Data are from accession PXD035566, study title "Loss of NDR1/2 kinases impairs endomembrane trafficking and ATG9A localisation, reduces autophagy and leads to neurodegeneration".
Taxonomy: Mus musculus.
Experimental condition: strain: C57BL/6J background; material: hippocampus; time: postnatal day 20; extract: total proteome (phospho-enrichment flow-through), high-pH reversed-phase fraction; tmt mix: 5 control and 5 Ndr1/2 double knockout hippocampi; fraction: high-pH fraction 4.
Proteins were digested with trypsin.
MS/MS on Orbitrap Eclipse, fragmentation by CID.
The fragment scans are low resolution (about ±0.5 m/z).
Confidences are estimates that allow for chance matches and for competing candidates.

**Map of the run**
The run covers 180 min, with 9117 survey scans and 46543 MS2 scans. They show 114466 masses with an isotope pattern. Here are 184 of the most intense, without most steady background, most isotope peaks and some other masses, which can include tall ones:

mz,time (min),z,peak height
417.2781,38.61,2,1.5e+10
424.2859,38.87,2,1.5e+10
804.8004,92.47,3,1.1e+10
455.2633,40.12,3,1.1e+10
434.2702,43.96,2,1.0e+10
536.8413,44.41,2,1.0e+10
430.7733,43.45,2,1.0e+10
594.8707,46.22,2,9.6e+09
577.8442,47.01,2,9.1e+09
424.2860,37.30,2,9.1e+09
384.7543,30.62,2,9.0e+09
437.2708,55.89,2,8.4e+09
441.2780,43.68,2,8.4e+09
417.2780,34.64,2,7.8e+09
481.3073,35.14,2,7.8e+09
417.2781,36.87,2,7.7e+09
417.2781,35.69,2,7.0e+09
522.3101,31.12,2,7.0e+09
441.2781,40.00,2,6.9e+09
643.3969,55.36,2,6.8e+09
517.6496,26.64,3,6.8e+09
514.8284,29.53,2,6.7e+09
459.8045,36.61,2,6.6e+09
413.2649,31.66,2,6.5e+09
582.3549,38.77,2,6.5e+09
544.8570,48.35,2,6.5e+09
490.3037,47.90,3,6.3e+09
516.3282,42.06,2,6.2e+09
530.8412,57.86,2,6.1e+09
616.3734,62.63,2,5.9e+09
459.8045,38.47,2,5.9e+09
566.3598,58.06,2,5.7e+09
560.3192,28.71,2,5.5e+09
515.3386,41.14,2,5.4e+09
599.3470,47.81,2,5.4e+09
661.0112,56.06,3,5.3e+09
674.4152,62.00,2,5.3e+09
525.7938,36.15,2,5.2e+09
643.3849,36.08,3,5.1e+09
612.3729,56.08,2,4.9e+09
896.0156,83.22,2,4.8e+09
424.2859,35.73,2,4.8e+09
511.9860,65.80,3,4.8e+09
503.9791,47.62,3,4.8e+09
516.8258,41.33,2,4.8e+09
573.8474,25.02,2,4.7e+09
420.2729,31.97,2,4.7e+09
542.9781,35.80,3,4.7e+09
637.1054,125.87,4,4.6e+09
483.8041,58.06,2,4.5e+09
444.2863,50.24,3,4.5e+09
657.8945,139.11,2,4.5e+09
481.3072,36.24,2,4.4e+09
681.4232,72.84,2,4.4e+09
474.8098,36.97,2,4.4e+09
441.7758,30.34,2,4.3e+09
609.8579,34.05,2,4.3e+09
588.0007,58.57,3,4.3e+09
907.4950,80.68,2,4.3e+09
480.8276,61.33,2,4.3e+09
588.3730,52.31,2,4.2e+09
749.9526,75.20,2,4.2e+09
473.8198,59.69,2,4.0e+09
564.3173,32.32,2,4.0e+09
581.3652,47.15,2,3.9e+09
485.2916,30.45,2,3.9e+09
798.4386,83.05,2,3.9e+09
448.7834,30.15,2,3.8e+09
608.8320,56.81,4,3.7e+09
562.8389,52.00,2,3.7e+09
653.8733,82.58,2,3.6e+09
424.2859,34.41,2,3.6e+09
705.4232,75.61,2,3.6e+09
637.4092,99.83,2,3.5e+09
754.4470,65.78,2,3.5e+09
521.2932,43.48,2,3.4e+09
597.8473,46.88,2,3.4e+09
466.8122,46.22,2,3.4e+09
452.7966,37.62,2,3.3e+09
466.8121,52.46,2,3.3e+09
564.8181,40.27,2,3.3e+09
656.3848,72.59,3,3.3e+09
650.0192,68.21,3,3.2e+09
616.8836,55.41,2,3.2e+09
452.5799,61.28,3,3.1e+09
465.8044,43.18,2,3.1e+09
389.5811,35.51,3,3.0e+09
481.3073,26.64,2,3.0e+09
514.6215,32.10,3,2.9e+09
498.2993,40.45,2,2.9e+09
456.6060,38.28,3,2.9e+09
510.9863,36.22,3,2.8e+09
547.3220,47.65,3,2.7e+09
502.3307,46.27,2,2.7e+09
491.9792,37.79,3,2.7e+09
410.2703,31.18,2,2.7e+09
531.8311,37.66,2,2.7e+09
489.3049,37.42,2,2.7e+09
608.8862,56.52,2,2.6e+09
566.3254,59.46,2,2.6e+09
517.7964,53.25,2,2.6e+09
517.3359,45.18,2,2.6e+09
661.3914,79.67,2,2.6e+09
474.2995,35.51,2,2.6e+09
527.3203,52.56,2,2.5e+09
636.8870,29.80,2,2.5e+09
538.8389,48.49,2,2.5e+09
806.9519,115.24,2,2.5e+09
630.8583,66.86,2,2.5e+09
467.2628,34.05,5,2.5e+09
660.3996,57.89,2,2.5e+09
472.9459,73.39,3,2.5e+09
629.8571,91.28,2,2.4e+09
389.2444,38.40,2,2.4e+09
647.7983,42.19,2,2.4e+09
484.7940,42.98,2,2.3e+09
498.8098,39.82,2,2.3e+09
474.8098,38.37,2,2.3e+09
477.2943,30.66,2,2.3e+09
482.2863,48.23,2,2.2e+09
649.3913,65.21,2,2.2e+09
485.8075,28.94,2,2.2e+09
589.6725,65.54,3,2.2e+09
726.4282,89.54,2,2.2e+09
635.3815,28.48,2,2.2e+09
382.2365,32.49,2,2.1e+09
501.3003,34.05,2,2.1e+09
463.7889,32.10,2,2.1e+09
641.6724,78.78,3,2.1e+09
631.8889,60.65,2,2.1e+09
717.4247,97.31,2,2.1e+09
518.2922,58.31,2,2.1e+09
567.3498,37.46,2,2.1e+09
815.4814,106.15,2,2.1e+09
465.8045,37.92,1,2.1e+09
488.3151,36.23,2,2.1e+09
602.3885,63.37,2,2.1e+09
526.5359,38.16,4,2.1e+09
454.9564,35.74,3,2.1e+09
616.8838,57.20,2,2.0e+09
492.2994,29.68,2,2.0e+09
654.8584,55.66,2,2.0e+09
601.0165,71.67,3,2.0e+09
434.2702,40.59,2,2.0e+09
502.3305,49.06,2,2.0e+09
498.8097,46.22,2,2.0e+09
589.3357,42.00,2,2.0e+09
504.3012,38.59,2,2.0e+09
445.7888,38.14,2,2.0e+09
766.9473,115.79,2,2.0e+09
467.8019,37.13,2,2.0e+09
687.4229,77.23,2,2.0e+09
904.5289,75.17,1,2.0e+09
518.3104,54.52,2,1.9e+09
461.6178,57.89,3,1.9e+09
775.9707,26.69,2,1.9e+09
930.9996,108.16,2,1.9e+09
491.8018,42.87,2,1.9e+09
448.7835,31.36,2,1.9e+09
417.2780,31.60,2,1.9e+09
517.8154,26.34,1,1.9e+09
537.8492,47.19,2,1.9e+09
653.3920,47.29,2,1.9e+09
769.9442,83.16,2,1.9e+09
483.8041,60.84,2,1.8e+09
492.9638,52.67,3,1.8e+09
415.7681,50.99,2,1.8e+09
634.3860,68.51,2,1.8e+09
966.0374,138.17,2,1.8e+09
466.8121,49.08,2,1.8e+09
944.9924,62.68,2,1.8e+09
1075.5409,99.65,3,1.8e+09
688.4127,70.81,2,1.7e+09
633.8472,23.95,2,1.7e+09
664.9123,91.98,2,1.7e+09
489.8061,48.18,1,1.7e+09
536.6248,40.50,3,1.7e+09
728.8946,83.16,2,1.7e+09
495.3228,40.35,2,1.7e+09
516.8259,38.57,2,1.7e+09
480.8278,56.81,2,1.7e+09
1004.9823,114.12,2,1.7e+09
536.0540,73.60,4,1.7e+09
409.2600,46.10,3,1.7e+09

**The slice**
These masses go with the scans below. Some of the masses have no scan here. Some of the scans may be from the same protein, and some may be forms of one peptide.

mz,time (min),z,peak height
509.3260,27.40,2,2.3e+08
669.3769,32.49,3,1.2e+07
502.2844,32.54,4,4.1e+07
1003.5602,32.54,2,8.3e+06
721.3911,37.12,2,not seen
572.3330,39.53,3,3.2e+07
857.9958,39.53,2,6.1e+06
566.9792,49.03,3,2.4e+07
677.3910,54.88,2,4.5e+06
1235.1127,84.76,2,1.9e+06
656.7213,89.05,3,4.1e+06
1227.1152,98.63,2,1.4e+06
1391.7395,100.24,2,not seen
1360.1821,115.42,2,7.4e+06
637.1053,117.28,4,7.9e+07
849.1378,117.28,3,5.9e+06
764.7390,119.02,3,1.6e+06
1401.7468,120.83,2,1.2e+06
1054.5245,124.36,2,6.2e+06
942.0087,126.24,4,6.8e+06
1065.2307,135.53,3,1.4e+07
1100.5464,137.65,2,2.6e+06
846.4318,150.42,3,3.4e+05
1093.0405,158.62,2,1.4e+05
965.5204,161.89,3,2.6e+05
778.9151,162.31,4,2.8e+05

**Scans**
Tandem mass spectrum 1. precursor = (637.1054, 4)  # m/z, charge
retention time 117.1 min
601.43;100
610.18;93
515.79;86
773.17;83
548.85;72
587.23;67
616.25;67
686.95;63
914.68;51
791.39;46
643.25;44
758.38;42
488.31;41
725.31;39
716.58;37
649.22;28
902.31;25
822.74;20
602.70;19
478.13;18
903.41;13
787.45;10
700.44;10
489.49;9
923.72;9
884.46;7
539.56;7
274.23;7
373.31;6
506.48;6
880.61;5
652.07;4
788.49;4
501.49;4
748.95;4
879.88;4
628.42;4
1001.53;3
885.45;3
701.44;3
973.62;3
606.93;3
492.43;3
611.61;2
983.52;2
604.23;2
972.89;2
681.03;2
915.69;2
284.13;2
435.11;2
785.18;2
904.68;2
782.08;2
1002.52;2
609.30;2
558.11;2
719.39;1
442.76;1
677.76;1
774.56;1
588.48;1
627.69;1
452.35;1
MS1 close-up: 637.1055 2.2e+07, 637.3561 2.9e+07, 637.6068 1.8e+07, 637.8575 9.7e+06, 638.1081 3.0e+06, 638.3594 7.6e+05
Identified fragments: b10++ or y14+++ 587.23 | b3 602.70 | y8++ 652.07 | b4 716.58 | y11++ 758.38 | b5 or y12++ 787.45 | y16++ 972.89 | b7 973.62
Candidate: [TMT6plex]-QPM[Oxidation]NAADGAAAGEK[TMT6plex]NGLVK[TMT6plex]
Estimated confidence: high, 95%
Also possible: none found
From: Amino acid transporter heavy chain SLC3A2 (Slc3a2, P10852)

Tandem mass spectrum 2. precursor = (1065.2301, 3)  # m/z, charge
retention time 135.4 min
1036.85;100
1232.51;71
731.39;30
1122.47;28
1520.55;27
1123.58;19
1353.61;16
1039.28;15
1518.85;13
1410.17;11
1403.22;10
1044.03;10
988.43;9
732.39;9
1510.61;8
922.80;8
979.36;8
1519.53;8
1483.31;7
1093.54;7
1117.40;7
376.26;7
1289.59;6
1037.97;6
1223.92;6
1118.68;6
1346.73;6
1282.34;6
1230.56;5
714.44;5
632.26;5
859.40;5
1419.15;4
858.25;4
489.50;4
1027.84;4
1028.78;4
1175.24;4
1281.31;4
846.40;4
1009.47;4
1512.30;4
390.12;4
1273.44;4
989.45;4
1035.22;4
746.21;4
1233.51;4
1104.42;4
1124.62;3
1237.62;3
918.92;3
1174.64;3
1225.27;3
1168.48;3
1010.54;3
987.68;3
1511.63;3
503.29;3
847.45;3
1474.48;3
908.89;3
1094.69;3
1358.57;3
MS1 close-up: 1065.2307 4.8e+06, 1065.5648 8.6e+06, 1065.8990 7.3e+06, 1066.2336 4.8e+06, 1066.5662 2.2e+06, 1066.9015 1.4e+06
Identified fragments: y1 376.26 | b1 390.12 | b2 503.29 | b3 632.26 | y4 731.39 | y4 isotope 732.39 | b4 746.21 | y5 846.40 | y5 isotope 847.45 | b5 859.40 | b13++ 922.80 | b14++ 979.36 | b6 988.43 | b6 isotope 989.45 | y6 1009.47 | y6 isotope 1010.54 | b15++ 1036.85 | y15++ 1039.28 | b7 1117.40 | y7 1122.47 | y7 isotope 1123.58 | b17++ 1174.64 | b8 1230.56 | b18++ 1232.51 | y8 1237.62 | b20++ 1353.61 | b9 1358.57 | y21++ 1403.22 | b21++ 1410.17
Candidate: [TMT6plex]-C[Carbamidomethyl]IENLEELQSLRELDLYDNQIK[TMT6plex]
Estimated confidence: very high, 99%
Also possible: none found
From: Protein phosphatase 1 regulatory subunit 7 (Ppp1r7, Q3UM45)

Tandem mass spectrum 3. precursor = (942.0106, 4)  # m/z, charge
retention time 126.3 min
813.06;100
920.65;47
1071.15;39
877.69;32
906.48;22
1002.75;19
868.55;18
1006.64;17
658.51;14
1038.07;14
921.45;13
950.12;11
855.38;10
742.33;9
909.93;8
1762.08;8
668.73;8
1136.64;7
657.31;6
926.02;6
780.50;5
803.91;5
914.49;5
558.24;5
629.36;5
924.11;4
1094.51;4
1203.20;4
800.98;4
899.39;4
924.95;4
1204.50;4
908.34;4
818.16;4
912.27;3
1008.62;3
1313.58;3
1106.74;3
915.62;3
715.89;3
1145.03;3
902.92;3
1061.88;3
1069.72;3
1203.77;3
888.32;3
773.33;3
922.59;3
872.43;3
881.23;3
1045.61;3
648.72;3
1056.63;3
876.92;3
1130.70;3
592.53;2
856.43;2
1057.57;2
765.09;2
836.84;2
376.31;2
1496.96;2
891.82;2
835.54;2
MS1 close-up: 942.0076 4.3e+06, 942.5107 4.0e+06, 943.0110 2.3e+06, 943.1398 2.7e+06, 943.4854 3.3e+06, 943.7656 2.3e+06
Identified fragments: y1 376.31 | b3 558.24 | b4 629.36 | y11++ 658.51 | y12++ 715.89 | b5 742.33 | y5 773.33 | y14++ 813.06 | b6 855.38 | b6 isotope 856.43 | y15-H2O++ 868.55 | y15++ 877.69 | b15++ 950.12 | y17++ 1002.75 | b16++ 1006.64 | y18++ 1038.07 | b8 1056.63 | b17++ 1071.15 | y19++ 1094.51 | y20++ 1145.03 | b10 1313.58 | b26++ 1496.96 | b14 1762.08
Candidate: [TMT6plex]-QAEAILSNQEYTLAHLEPPDSLAAAEAGIRK[TMT6plex]
Estimated confidence: very high, 99%
Also possible: none found
From: Spectrin beta chain, erythrocytic (Sptb, P15508)

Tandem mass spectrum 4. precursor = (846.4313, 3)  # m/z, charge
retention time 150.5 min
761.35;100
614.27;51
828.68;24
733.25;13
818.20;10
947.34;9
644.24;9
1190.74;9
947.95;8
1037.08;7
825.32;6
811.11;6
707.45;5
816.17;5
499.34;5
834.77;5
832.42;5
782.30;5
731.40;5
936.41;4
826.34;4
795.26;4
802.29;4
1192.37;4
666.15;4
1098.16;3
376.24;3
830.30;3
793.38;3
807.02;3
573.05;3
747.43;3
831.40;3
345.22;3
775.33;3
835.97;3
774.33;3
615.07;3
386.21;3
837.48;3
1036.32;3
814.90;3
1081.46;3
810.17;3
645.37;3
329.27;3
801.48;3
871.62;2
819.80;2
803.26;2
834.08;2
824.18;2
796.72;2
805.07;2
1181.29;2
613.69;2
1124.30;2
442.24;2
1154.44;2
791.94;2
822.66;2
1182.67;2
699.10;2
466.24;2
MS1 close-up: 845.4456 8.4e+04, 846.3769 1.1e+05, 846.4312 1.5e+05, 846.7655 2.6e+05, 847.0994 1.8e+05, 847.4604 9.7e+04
Identified fragments: b2 442.24 | y3 466.24 | b4 644.24 | b4 isotope 645.37 | y5 666.15 | b10++ 707.45 | y6 795.26 | b14++ 936.41 | y15++ 947.34 | y9 1124.30
Candidate: [TMT6plex]-LVSDINRAWESLEEAEYQR
Estimated confidence: high, 90%
Also possible: none found
From: Spectrin beta chain, erythrocytic (Sptb, P15508)

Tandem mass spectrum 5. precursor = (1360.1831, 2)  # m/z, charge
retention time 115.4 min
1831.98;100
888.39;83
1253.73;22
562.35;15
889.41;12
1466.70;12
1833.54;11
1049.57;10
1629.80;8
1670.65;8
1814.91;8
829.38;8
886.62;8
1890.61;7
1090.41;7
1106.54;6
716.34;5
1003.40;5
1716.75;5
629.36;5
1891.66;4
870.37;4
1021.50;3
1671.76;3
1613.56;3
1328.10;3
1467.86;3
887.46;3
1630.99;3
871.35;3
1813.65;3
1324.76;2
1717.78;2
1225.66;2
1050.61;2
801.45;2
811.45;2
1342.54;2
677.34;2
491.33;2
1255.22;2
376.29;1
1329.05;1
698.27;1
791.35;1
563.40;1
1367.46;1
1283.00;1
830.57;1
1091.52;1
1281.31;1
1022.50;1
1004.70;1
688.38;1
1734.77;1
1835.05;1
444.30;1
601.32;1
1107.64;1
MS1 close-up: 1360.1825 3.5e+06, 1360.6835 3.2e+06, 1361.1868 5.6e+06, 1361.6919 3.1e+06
Identified fragments: y1 376.29 | y2 491.33 | y3 562.35 | y3 isotope 563.40 | b4 629.36 | y4 677.34 | b5 716.34 | y5 791.35 | a6 801.45 | b6 829.38 | b6 isotope 830.57 | y6-H2O 870.37 | b7 886.62 | b7 isotope 887.46 | y6 888.39 | y6 isotope 889.41 | y7 1003.40 | a8 1021.50 | b8 1049.57 | b8 isotope 1050.61 | y8 1090.41 | y8 isotope 1091.52 | b9 1106.54 | b9 isotope 1107.64 | a10 1225.66 | b10 or y9 1253.73 | a11 1324.76 | y11 or b12 1466.70 | y12 1613.56 | b13 1629.80 | b13 isotope 1630.99 | y13 1670.65 | y13 isotope 1671.76 | b14 1716.75 | b14 isotope 1717.78 | b15-H2O 1813.65 | b15-NH3 1814.91 | b15 1831.98 | y14 1833.54 | y15 1890.61 | y15 isotope 1891.66
Candidate: [TMT6plex]-ITGQSLGYGFVNYSDPNDADK[TMT6plex]
Estimated confidence: very high, 99%
Also possible: none found
From: ELAV-like protein 3 (Elavl3, Q60900)

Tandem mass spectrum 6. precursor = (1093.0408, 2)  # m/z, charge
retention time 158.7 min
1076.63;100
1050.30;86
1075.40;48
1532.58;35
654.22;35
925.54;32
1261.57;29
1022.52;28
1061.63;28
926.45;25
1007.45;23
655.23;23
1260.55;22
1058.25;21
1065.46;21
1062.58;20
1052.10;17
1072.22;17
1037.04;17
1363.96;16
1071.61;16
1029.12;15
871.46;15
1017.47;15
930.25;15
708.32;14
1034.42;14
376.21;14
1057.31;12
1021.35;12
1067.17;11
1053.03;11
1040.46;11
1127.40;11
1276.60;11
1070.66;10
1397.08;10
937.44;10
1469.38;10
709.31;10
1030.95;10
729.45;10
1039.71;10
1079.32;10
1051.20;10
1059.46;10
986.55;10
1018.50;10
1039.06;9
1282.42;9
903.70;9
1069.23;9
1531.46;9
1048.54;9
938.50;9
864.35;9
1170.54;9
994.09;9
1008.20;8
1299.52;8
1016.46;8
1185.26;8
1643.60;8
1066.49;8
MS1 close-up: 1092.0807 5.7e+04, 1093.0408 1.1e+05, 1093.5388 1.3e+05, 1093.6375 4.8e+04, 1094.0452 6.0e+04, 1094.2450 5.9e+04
Identified fragments: y5 654.22 | y8 925.54 | b7 1016.46 | y9 1040.46 | b8-H2O 1127.40 | b9 1260.55 | y11 1282.42 | b10-H2O 1299.52
Candidate: [TMT6plex]-EALSSWLQ[Deamidated]DGVDGFQFR
Estimated confidence: low, 50%
Also possible: none found
From: Amino acid transporter heavy chain SLC3A2 (Slc3a2, P10852), if the peptide is right

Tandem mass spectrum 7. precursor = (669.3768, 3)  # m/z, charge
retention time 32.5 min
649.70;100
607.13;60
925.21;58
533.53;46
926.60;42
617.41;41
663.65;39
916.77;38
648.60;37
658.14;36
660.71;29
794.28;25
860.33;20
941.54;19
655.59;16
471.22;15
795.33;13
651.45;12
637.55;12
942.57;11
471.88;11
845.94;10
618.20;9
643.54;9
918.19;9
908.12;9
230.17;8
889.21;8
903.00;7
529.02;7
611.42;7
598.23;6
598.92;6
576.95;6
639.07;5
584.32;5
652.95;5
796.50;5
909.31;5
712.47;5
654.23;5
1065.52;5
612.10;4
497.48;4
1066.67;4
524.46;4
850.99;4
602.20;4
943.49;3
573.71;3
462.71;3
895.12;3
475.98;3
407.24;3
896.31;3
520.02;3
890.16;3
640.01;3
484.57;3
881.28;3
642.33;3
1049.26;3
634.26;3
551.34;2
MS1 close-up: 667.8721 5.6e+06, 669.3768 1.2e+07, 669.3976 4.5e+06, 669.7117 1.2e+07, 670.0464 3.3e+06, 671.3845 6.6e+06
Identified fragments: y6++ 471.22 | b6++ 475.98 | y7++ 529.02 | b7++ 533.53 | b3 551.34 | y5 584.32 | y8++ 607.13 | a4 651.45 | y9-H2O++ 655.59 | precursor-H2O+++ 663.65 | b5 794.28 | b5 isotope 795.33 | y12++ 845.94 | b11++ 860.33 | b12++ 916.77 | y6 941.54 | y6 isotope 942.57 | b7 1065.52
Candidate: [TMT6plex]-SAYQDRDK[TMT6plex]PAQIR
Estimated confidence: very high, 99%
Also possible: none found
From: T-complex protein 1 subunit delta (Cct4, P80315)

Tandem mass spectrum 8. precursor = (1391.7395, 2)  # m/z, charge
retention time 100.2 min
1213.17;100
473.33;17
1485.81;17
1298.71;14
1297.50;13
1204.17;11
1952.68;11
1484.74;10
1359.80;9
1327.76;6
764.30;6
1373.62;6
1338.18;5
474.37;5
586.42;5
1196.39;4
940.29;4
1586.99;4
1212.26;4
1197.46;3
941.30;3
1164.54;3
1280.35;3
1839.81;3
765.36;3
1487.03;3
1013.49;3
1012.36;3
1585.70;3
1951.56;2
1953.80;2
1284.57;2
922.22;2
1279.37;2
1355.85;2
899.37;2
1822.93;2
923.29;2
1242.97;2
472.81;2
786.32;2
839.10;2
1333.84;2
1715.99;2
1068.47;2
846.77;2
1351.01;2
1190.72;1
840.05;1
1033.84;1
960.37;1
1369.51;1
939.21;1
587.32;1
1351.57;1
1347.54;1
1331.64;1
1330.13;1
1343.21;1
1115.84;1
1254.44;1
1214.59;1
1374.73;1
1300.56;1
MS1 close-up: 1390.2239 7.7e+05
Identified fragments: y2 473.33 | y2 isotope 474.37 | y3 586.42 | y3 isotope 587.32 | b5 764.30 | b5 isotope 765.36 | b9 1196.39 | b9 isotope 1197.46 | b10-H2O 1279.37 | b10-NH3 1280.35 | b10 1297.50 | y11 1484.74 | y12 1585.70
Candidate: [TMT6plex]-QPPPDSSEETPPTTQNFIIPK[TMT6plex] at M+1
Estimated confidence: low, 45%
Also possible: [TMT6plex]-QPPPDSSEETPPTTQ[Deamidated]NFIIPK[TMT6plex] (low, 45%); [TMT6plex]-QPPPDSSEETPPTTQN[Deamidated]FIIPK[TMT6plex] (very low, 5%)
From: Serine/threonine-protein phosphatase 2A activator (Ptpa, P58389)

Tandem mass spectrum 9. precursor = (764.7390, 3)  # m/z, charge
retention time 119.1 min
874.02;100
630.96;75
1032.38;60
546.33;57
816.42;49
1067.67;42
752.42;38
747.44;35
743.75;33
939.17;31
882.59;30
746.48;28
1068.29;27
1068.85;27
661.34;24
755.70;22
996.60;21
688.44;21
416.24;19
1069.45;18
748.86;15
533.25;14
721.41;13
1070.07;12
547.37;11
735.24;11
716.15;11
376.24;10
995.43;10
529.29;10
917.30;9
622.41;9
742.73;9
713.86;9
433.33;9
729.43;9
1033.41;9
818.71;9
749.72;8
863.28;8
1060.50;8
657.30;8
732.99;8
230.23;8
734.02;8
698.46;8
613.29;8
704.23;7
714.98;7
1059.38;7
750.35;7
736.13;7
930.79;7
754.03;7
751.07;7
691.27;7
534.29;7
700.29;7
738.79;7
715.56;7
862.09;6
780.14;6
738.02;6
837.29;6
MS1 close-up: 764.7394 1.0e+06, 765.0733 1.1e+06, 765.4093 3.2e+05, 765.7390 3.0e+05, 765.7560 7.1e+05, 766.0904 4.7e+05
Identified fragments: y1 376.24 | b1 416.24 | y2 433.33 | b2 529.29 | y3 546.33 | y3 isotope 547.37 | y9++ 630.96 | b4 657.30 | y4 661.34 | y10++ 688.44 | b10++ 715.56 | b12++ 816.42 | y12++ 818.71 | y6 863.28 | b13++ 874.02 | y14++ 882.59 | b6 917.30 | y15++ 939.17 | b7 1032.38 | b7 isotope 1033.41
Candidate: [TMT6plex]-WIGAMEDQLRSDDLGK[TMT6plex]
Estimated confidence: very high, 99%
Also possible: none found
From: Spectrin beta chain, erythrocytic (Sptb, P15508)

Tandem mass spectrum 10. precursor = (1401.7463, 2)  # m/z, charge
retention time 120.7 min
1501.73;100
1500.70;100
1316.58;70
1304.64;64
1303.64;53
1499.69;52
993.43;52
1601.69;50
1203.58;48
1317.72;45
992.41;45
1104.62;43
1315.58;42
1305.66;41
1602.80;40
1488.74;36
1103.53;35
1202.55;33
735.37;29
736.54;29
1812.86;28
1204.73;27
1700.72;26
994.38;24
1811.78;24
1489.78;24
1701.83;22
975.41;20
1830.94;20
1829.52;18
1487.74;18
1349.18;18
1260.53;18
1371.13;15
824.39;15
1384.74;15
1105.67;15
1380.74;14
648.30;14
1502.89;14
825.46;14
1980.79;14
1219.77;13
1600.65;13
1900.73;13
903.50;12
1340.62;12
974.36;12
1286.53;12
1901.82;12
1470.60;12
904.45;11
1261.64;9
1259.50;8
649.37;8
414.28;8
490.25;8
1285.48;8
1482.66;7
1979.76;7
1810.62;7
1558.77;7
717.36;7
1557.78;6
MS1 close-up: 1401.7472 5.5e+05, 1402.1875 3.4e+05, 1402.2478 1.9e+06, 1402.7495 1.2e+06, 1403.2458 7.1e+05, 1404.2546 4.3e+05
Identified fragments: y4 414.28 | b2 490.25 | b4 648.30 | b5-H2O 717.36 | b5 735.37 | y8 824.39 | b7 903.50 | b8 or y10-H2O 974.36 | y10-NH3 975.41 | y10 992.41 | b9 1103.53 | b10 1202.55 | b11-H2O 1285.48 | b11 1303.64 | y13 1315.58 | y15-NH3 1482.66 | b13 1487.74 | y15 1499.69 | y16 1600.65 | y18-NH3 1811.78 | y18-NH3 isotope 1812.86
Candidate: [TMT6plex]-LFGTSPAAEVTPSPPEPAPALEAPAR
Estimated confidence: high, 90%
Also possible: none found
From: Rab-like protein 6 (Rabl6, Q5U3K5)

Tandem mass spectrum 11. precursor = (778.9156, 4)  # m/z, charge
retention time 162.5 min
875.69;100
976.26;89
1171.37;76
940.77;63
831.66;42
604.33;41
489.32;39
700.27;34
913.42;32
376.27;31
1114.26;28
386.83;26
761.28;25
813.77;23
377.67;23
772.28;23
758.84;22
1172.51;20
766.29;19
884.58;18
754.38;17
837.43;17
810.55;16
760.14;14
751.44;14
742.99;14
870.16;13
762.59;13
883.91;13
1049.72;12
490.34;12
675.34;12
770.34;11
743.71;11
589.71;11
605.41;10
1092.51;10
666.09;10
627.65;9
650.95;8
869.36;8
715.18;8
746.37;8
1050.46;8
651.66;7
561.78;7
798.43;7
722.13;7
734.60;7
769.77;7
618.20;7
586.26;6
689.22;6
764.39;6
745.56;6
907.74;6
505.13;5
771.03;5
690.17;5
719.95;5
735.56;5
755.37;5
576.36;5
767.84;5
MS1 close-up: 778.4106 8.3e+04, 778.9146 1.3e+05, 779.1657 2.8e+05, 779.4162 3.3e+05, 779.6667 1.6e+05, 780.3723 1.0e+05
Identified fragments: y1 376.27 | y5++ 386.83 | y2 489.32 | y2 isotope 490.34 | b7++ 505.13 | b8++ 561.78 | y3-H2O 586.26 | y3 604.33 | y3 isotope 605.41 | b14+++ 627.65 | y4 675.34 | b16+++ 700.27 | y5-H2O 754.38 | y5 772.28 | b12++ 810.55 | b21+++ 875.69 | b13++ 883.91 | b22+++ 913.42 | b14++ 940.77 | b15++ 976.26 | b16++ 1049.72 | b17++ 1114.26 | b18++ 1171.37
Candidate: [TMT6plex]-DHIIDDALVRLEM[Oxidation]IAM[Oxidation]ENPADLK[TMT6plex]
Estimated confidence: very high, 99%
Also possible: none found
From: Ubiquitin-protein ligase E3A (Ube3a, O08759)

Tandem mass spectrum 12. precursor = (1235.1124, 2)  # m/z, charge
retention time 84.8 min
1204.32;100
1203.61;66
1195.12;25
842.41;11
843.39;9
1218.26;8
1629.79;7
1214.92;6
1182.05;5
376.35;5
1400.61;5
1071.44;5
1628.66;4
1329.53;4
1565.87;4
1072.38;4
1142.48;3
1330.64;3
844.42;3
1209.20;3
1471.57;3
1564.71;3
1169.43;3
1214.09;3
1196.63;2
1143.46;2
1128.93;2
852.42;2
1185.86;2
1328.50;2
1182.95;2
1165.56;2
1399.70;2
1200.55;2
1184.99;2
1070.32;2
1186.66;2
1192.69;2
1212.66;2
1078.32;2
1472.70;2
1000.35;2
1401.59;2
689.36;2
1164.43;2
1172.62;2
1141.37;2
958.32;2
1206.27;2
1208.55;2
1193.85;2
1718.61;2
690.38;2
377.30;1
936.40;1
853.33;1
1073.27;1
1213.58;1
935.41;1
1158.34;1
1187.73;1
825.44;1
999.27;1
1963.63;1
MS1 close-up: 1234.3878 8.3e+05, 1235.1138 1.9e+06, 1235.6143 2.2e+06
Identified fragments: y1 376.35 | y1 isotope 377.30 | y5 842.41 | b6 852.42 | b6 isotope 853.33 | y7 1071.44 | y7 isotope 1072.38 | a10 1200.55 | y10 1328.50 | y11 1399.70
Candidate: [TMT6plex]-TIGSTYM[Oxidation]AASGLNDSTYDK[TMT6plex]
Estimated confidence: high, 90%
Also possible: none found
From: Adenylate cyclase type 5 (Adcy5, P84309)

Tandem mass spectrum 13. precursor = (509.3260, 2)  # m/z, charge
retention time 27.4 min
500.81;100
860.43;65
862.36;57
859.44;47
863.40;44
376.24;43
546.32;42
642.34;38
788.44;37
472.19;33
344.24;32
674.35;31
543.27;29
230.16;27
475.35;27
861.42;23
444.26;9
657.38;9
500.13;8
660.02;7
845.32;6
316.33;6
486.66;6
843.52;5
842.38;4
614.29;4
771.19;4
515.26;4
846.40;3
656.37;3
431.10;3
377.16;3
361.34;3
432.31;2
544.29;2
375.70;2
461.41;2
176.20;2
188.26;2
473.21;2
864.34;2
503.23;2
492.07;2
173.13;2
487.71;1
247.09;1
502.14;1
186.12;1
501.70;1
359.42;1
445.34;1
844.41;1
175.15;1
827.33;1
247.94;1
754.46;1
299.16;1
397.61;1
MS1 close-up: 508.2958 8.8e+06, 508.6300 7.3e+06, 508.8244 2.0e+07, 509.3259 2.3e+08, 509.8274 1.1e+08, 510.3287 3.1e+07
Identified fragments: y1 376.24 | y1 isotope 377.16 | a4 444.26 | b4 472.19 | b4 isotope 473.21 | y2 475.35 | a5 515.26 | b5 543.27 | b5 isotope 544.29 | y3 546.32 | a6 614.29 | b6 642.34
Candidate: [TMT6plex]-AGGGAVK[TMT6plex]
Estimated confidence: low, 40%
Also possible: none found
From: Uncharacterized protein (1700084E18Rik, Q8BSC6), if the peptide is right

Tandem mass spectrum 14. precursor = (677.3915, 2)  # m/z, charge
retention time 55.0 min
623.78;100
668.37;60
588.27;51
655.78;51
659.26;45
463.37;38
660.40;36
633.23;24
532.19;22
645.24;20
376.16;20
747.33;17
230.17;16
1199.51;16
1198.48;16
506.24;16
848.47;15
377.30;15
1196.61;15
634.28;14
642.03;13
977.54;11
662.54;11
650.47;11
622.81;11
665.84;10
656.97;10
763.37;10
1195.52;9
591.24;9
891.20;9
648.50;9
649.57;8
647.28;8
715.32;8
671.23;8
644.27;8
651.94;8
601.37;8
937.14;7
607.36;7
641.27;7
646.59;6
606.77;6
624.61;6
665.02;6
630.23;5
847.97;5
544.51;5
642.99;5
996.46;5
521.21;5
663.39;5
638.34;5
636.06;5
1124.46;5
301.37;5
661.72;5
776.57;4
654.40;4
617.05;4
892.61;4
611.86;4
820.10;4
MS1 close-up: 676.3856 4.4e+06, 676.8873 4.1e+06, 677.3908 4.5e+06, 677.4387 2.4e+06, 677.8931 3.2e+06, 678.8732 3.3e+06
Identified fragments: y1 376.16 | y2 463.37 | b2 506.24 | y3 591.24 | b3 607.36 | precursor-H2O++ 668.37 | y5 747.33 | b5 763.37 | y6 848.47 | y7 977.54
Candidate: [TMT6plex]-FETGVQSK[TMT6plex]
Estimated confidence: very high, 99%
Also possible: none found
From: Junctional cadherin 5-associated protein (Jcad, Q5DTX6)

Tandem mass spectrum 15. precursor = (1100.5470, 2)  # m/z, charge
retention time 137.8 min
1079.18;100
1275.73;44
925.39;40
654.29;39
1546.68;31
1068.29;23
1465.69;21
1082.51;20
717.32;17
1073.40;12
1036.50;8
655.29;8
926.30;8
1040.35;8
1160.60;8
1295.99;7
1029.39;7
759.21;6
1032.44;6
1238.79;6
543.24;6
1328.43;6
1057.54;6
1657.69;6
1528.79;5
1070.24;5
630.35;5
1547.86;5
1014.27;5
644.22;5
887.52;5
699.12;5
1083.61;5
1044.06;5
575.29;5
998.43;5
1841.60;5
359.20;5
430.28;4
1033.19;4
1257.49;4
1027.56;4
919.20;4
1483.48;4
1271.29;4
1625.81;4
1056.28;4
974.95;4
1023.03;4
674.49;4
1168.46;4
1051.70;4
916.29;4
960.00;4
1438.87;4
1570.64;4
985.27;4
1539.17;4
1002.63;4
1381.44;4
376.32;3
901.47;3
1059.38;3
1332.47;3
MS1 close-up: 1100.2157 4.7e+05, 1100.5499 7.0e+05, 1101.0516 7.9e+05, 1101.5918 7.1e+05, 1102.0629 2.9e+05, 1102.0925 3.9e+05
Identified fragments: b1 359.20 | b2 430.28 | b3 543.24 | b4 630.35 | y5 654.29 | y5 isotope 655.29 | b5 717.32 | b6-H2O 901.47 | y8 925.39 | y8 isotope 926.30 | b7 1032.44 | y9 1040.35 | b8 1160.60 | y10 1168.46 | b9-H2O 1257.49 | b9 1275.73 | b10 1332.47 | y12-H2O 1465.69 | b12-H2O 1528.79 | b12 1546.68 | b12 isotope 1547.86 | y13 1570.64 | y14 1657.69
Candidate: [TMT6plex]-EALSSW[Oxidation]LQDGVDGFQFR
Estimated confidence: high, 90%
Also possible: none found
From: Amino acid transporter heavy chain SLC3A2 (Slc3a2, P10852)

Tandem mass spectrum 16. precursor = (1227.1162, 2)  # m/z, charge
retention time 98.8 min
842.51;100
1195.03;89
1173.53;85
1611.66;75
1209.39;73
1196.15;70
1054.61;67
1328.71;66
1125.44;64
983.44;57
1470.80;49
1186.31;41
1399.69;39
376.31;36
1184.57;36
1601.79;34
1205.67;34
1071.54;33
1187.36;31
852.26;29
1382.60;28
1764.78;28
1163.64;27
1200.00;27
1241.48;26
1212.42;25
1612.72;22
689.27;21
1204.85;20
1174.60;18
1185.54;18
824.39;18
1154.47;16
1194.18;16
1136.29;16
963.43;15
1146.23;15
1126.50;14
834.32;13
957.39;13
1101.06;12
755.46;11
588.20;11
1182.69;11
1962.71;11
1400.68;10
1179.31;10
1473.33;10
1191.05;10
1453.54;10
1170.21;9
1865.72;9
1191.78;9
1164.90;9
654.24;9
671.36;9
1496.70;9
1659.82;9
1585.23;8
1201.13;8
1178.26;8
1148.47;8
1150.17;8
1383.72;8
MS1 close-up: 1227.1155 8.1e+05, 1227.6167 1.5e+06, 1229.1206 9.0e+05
Compared with scan 12, the neutral mass is about 15.99 Da lighter. Recurring here: that scan's b6, y1, y5, y7, y10 and y11.
Identified fragments: y1 376.31 | b4 588.20 | y3 654.24 | b5-H2O 671.36 | b5 689.27 | y4 755.46 | a6 or y5-H2O 824.39 | b6-H2O 834.32 | y5 842.51 | b6 852.26 | y6 957.39 | b7 983.44 | b8 1054.61 | y7 1071.54 | b9 1125.44 | b9 isotope 1126.50 | y8 1184.57 | y8 isotope 1185.54 | b10 1212.42 | y9 1241.48 | y10 1328.71 | b12 1382.60 | b12 isotope 1383.72 | y11 1399.69 | y11 isotope 1400.68 | y12 1470.80 | b13 1496.70 | y13 1601.79 | b14 1611.66 | b14 isotope 1612.72 | y14 1764.78 | y15 1865.72 | b17 1962.71
Candidate: [TMT6plex]-TIGSTYMAASGLNDSTYDK[TMT6plex]
Estimated confidence: very high, 99%
Also possible: none found
From: Adenylate cyclase type 5 (Adcy5, P84309)

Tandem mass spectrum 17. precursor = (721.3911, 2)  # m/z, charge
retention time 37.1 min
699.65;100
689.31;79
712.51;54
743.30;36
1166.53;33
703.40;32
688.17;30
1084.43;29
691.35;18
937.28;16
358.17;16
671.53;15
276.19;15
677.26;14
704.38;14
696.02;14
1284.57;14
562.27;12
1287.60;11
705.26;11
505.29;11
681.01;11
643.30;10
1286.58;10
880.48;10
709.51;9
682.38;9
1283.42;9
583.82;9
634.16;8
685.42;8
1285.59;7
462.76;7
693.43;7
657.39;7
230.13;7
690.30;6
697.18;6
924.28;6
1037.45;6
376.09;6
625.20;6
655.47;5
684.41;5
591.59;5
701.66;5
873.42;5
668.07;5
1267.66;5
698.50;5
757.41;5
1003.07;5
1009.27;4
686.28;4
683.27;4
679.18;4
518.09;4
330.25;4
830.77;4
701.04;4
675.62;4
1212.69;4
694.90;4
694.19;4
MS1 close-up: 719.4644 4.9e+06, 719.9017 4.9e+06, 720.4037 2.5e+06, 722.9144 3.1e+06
Identified fragments: y2 276.19 | a1 330.25 | b1 358.17 | b2 505.29 | y4 518.09 | b3 562.27 | b8++ 583.82 | a4 671.53 | b4-NH3 682.38 | b4-NH3 isotope 683.27 | b4 699.65 | precursor-H2O++ 712.51 | y6 743.30 | y7 880.48 | b6 924.28 | y8 937.28 | b7 1037.45 | y9 1084.43 | b8 1166.53 | b9 1267.66
Candidate: [TMT6plex]-QFGHPQIETR
Estimated confidence: very high, 99%
Also possible: none found
From: Spectrin beta chain, erythrocytic (Sptb, P15508)

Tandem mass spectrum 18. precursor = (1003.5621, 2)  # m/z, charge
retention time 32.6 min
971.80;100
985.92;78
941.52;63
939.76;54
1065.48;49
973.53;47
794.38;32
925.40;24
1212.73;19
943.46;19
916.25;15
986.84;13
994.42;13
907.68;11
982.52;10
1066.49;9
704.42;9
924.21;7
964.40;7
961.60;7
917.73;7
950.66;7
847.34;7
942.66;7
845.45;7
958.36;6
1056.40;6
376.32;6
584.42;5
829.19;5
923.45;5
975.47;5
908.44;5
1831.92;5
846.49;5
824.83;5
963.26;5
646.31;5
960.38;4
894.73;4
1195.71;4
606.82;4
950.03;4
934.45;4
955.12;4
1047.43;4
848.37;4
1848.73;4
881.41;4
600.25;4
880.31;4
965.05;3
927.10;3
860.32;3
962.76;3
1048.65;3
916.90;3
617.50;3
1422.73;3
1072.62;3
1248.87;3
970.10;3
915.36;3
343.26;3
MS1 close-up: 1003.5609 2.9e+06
Same neutral mass as scan 7, in a different charge state and at about the same time. Recurring here: scan 7's b5, b7, y5, y6, y8++ and y12++.
Identified fragments: y5 584.42 | y8++ 606.82 | b5 794.38 | y12++ 845.45 | b12-H2O++ 907.68 | y6 941.52 | y6 isotope 942.66 | precursor-H2O++ 994.42 | b7-H2O 1047.43 | b7 1065.48 | b7 isotope 1066.49 | y8-NH3 1195.71 | y8 1212.73 | b8 1422.73 | b12 1831.92
Candidate: [TMT6plex]-SAYQDRDK[TMT6plex]PAQIR
Estimated confidence: very high, 99%
Also possible: none found
From: T-complex protein 1 subunit delta (Cct4, P80315)

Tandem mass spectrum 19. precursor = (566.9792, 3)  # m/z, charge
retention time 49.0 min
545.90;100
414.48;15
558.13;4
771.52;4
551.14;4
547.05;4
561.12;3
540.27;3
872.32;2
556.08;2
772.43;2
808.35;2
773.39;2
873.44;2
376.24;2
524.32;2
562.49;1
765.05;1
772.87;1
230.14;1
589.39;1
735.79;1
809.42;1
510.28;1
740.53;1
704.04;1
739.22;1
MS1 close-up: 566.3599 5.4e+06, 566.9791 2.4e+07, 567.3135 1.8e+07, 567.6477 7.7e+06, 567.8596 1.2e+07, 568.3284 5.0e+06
Identified fragments: b5++ 414.48 | y7++ 551.14 | precursor-H2O+++ 561.12 | y5 872.32
Candidate: [TMT6plex]-VNRLDM[Oxidation]YGEK[TMT6plex]
Estimated confidence: high, 90%
Also possible: none found
From: AP-3 complex subunit mu-2 (Ap3m2, Q8R2R9) (or a close relative)

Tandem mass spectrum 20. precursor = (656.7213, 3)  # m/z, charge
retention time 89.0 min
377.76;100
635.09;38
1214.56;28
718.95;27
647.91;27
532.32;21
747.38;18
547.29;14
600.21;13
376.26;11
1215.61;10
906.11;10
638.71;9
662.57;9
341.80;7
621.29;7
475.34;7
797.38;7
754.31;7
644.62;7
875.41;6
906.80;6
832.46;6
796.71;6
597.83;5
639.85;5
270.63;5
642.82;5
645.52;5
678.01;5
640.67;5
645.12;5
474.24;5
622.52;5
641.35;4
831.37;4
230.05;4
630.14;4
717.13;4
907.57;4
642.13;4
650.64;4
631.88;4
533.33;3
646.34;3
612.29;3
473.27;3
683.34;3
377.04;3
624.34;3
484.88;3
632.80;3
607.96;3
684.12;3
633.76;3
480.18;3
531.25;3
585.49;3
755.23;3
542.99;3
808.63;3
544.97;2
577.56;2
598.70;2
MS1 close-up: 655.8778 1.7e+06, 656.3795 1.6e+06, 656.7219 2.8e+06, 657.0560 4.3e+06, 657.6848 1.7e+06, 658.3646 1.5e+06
Identified fragments: y1 376.26 | b5++ 377.76 | y2 475.34 | y3 532.32 | y3 isotope 533.33 | b8++ 547.29 | b9++ 597.83 | y9++ 607.96 | b4-H2O 621.29 | b10++ 662.57 | b11++ 718.95 | b12++ 747.38 | b5 754.31 | b5 isotope 755.23 | y6 875.41 | y9 1214.56 | y9 isotope 1215.61
Candidate: [TMT6plex]-GPRVDPLETELGVK[TMT6plex]
Estimated confidence: very high, 99%
Also possible: none found
From: Ubiquitin-protein ligase E3A (Ube3a, O08759)

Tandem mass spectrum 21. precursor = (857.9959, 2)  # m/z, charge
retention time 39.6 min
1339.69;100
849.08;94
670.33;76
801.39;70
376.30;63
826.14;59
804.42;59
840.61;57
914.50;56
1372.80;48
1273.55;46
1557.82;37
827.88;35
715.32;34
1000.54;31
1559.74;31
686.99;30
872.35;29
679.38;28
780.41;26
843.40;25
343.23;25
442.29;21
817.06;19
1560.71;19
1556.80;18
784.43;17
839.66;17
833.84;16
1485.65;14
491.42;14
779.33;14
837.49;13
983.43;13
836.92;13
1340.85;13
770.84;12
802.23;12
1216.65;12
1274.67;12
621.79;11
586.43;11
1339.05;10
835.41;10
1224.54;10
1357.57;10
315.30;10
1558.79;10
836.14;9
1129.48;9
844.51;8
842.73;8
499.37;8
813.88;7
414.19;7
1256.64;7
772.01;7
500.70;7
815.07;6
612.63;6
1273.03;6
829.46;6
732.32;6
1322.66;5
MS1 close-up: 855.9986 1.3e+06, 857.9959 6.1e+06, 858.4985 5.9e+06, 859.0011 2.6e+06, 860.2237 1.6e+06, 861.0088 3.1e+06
Identified fragments: a1 315.30 | b1 343.23 | y1 376.30 | a2 414.19 | b2 442.29 | b3 499.37 | y7++ 500.70 | b4 586.43 | b11++ 670.33 | y11++ 686.99 | b5 715.32 | y5-NH3 784.43 | y5 801.39 | y5 isotope 802.23 | b6 843.40 | b6 isotope 844.51 | precursor-H2O++ 849.08 | y6 872.35 | b7 914.50 | y7 1000.54 | y8 1129.48 | y9 1216.65 | b10 1224.54 | y10-NH3 1256.64 | y10 1273.55 | y10 isotope 1274.67 | b11-NH3 1322.66 | b11 1339.69 | b11 isotope 1340.85 | y11 1372.80
Candidate: [TMT6plex]-LVGSEQAPGRDK[TMT6plex]
Estimated confidence: very high, 99%
Also possible: none found
From: Rab-like protein 6 (Rabl6, Q5U3K5)

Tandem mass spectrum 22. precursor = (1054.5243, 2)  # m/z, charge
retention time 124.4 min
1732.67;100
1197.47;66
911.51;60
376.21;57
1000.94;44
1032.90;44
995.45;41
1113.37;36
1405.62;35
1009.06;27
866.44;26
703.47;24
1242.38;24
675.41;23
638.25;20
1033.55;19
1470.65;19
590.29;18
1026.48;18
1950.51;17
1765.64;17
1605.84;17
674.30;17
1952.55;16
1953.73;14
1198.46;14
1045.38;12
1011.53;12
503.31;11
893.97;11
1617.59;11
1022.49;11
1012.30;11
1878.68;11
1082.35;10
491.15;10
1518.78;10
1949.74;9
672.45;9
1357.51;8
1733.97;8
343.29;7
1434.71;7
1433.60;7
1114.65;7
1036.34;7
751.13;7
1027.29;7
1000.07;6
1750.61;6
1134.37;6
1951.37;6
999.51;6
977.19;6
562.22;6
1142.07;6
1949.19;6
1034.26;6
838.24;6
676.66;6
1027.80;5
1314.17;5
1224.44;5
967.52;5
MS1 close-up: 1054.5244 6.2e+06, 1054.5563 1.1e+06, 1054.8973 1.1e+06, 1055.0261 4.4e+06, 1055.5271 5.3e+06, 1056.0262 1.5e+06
Identified fragments: b1 343.29 | y1 376.21 | y2 491.15 | b2 503.31 | a3 562.22 | b3 590.29 | y3 638.25 | a4 675.41 | b4 or y9++ 703.47 | a5 838.24 | b5 866.44 | y5 911.51 | a6 967.52 | b6 995.45 | y6 1026.48 | y6 isotope 1027.29 | precursor-H2O++ 1045.38 | b7 1082.35 | y7 1113.37 | b8 1197.47 | b8 isotope 1198.46 | y8-H2O 1224.44 | y8 1242.38 | b9 1357.51 | y9 1405.62 | b10 1470.65 | y10 1518.78 | y11 1605.84 | b11 1617.59 | b12 1732.67 | y12 1765.64
Candidate: [TMT6plex]-LC[Carbamidomethyl]SLYESDC[Carbamidomethyl]IFDK[TMT6plex]
Estimated confidence: very high, 99%
Also possible: none found
From: Serine/threonine-protein phosphatase 2A 55 kDa regulatory subunit B gamma isoform (Ppp2r2c, Q8BG02)

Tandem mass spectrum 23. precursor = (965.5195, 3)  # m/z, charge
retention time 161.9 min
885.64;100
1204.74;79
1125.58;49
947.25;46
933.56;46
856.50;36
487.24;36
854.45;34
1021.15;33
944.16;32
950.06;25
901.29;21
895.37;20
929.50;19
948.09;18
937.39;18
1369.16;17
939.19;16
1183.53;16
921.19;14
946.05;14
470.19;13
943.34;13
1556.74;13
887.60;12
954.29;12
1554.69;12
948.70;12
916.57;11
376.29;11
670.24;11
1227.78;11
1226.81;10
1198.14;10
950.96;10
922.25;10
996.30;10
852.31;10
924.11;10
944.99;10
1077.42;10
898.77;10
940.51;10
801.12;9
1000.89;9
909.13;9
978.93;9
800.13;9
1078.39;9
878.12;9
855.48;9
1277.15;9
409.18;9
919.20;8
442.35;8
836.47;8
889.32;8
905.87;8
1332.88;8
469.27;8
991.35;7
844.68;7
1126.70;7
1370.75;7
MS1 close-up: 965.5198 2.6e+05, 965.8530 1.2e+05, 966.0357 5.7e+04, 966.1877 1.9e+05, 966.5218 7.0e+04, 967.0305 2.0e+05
Identified fragments: b2 442.35 | y4-H2O 469.27 | y4-NH3 470.19 | y4 487.24 | b10++ 670.24 | b6-H2O 836.47 | b6 854.45 | b6 isotope 855.48 | y14++ 856.50 | b13++ 885.64 | y8 895.37 | b14++ 950.06 | b15-H2O++ 991.35 | y9 996.30 | b15++ 1000.89 | y17++ 1021.15 | y10 1125.58 | y10 isotope 1126.70 | b9 1183.53 | b19++ 1204.74 | y22++ 1277.15
Candidate: [TMT6plex]-LVALLDTLDRW[Oxidation]IDETPPVDQPSR
Estimated confidence: very low, 35%
Also possible: none found
From: Serine/threonine-protein phosphatase 2A activator (Ptpa, P58389), if the peptide is right

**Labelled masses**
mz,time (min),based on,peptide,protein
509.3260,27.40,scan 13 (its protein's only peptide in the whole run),[TMT6plex]-AGGGAVK[TMT6plex] (only a guess),"Uncharacterized protein (Q8BSC6), if the peptide is right (rests on one peptide)"
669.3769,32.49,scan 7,[TMT6plex]-SAYQDRDK[TMT6plex]PAQIR,Cct4
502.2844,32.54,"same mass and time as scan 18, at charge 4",[TMT6plex]-SAYQDRDK[TMT6plex]PAQIR,Cct4
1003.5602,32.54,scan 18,[TMT6plex]-SAYQDRDK[TMT6plex]PAQIR,Cct4
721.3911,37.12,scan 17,[TMT6plex]-QFGHPQIETR,Sptb
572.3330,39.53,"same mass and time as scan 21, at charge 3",[TMT6plex]-LVGSEQAPGRDK[TMT6plex],Rabl6
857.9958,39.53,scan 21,[TMT6plex]-LVGSEQAPGRDK[TMT6plex],Rabl6
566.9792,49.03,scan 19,[TMT6plex]-VNRLDM[Oxidation]YGEK[TMT6plex],Ap3m2 (or a close relative)
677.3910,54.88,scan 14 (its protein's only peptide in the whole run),[TMT6plex]-FETGVQSK[TMT6plex],Jcad (rests on one peptide)
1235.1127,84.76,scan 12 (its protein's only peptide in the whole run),[TMT6plex]-TIGSTYM[Oxidation]AASGLNDSTYDK[TMT6plex],Adcy5 (rests on one peptide)
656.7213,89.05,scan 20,[TMT6plex]-GPRVDPLETELGVK[TMT6plex],Ube3a
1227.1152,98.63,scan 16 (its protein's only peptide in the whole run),[TMT6plex]-TIGSTYMAASGLNDSTYDK[TMT6plex],Adcy5 (rests on one peptide)
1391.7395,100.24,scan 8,[TMT6plex]-QPPPDSSEETPPTTQNFIIPK[TMT6plex] at M+1 (uncertain),Ptpa
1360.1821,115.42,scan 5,[TMT6plex]-ITGQSLGYGFVNYSDPNDADK[TMT6plex],Elavl3
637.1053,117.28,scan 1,[TMT6plex]-QPM[Oxidation]NAADGAAAGEK[TMT6plex]NGLVK[TMT6plex],Slc3a2
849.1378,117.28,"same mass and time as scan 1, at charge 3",[TMT6plex]-QPM[Oxidation]NAADGAAAGEK[TMT6plex]NGLVK[TMT6plex],Slc3a2
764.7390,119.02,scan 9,[TMT6plex]-WIGAMEDQLRSDDLGK[TMT6plex],Sptb
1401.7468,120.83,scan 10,[TMT6plex]-LFGTSPAAEVTPSPPEPAPALEAPAR,Rabl6
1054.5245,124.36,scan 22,[TMT6plex]-LC[Carbamidomethyl]SLYESDC[Carbamidomethyl]IFDK[TMT6plex],Ppp2r2c
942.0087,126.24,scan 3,[TMT6plex]-QAEAILSNQEYTLAHLEPPDSLAAAEAGIRK[TMT6plex],Sptb
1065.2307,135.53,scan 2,[TMT6plex]-C[Carbamidomethyl]IENLEELQSLRELDLYDNQIK[TMT6plex],Ppp1r7
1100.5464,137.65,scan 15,[TMT6plex]-EALSSW[Oxidation]LQDGVDGFQFR,Slc3a2
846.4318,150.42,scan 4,[TMT6plex]-LVSDINRAWESLEEAEYQR,Sptb
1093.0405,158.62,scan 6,[TMT6plex]-EALSSWLQ[Deamidated]DGVDGFQFR (only a guess),"Slc3a2, if the peptide is right"
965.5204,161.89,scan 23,[TMT6plex]-LVALLDTLDRW[Oxidation]IDETPPVDQPSR (only a guess),"Ptpa, if the peptide is right"
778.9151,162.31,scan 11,[TMT6plex]-DHIIDDALVRLEM[Oxidation]IAM[Oxidation]ENPADLK[TMT6plex],Ube3a

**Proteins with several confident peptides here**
- Scans 1 and 15: 2 peptides of Amino acid transporter heavy chain SLC3A2 (Slc3a2, P10852). These scans cover residues 22-40 and 226-242 of its 526 residues. Scan 6 may belong here too.
- Scans 3, 4, 9 and 17: 4 peptides of Spectrin beta chain, erythrocytic (Sptb, P15508). These scans cover residues 388-406, 700-709, 1171-1201 and 1386-1401 of its 2128 residues.
- Scans 10 and 21: 2 peptides of Rab-like protein 6 (Rabl6, Q5U3K5). These scans cover residues 8-19 and 373-398 of its 725 residues.
- Scans 11 and 20: 2 peptides of Ubiquitin-protein ligase E3A (Ube3a, O08759). These scans cover residues 417-430 and 525-547 of its 870 residues.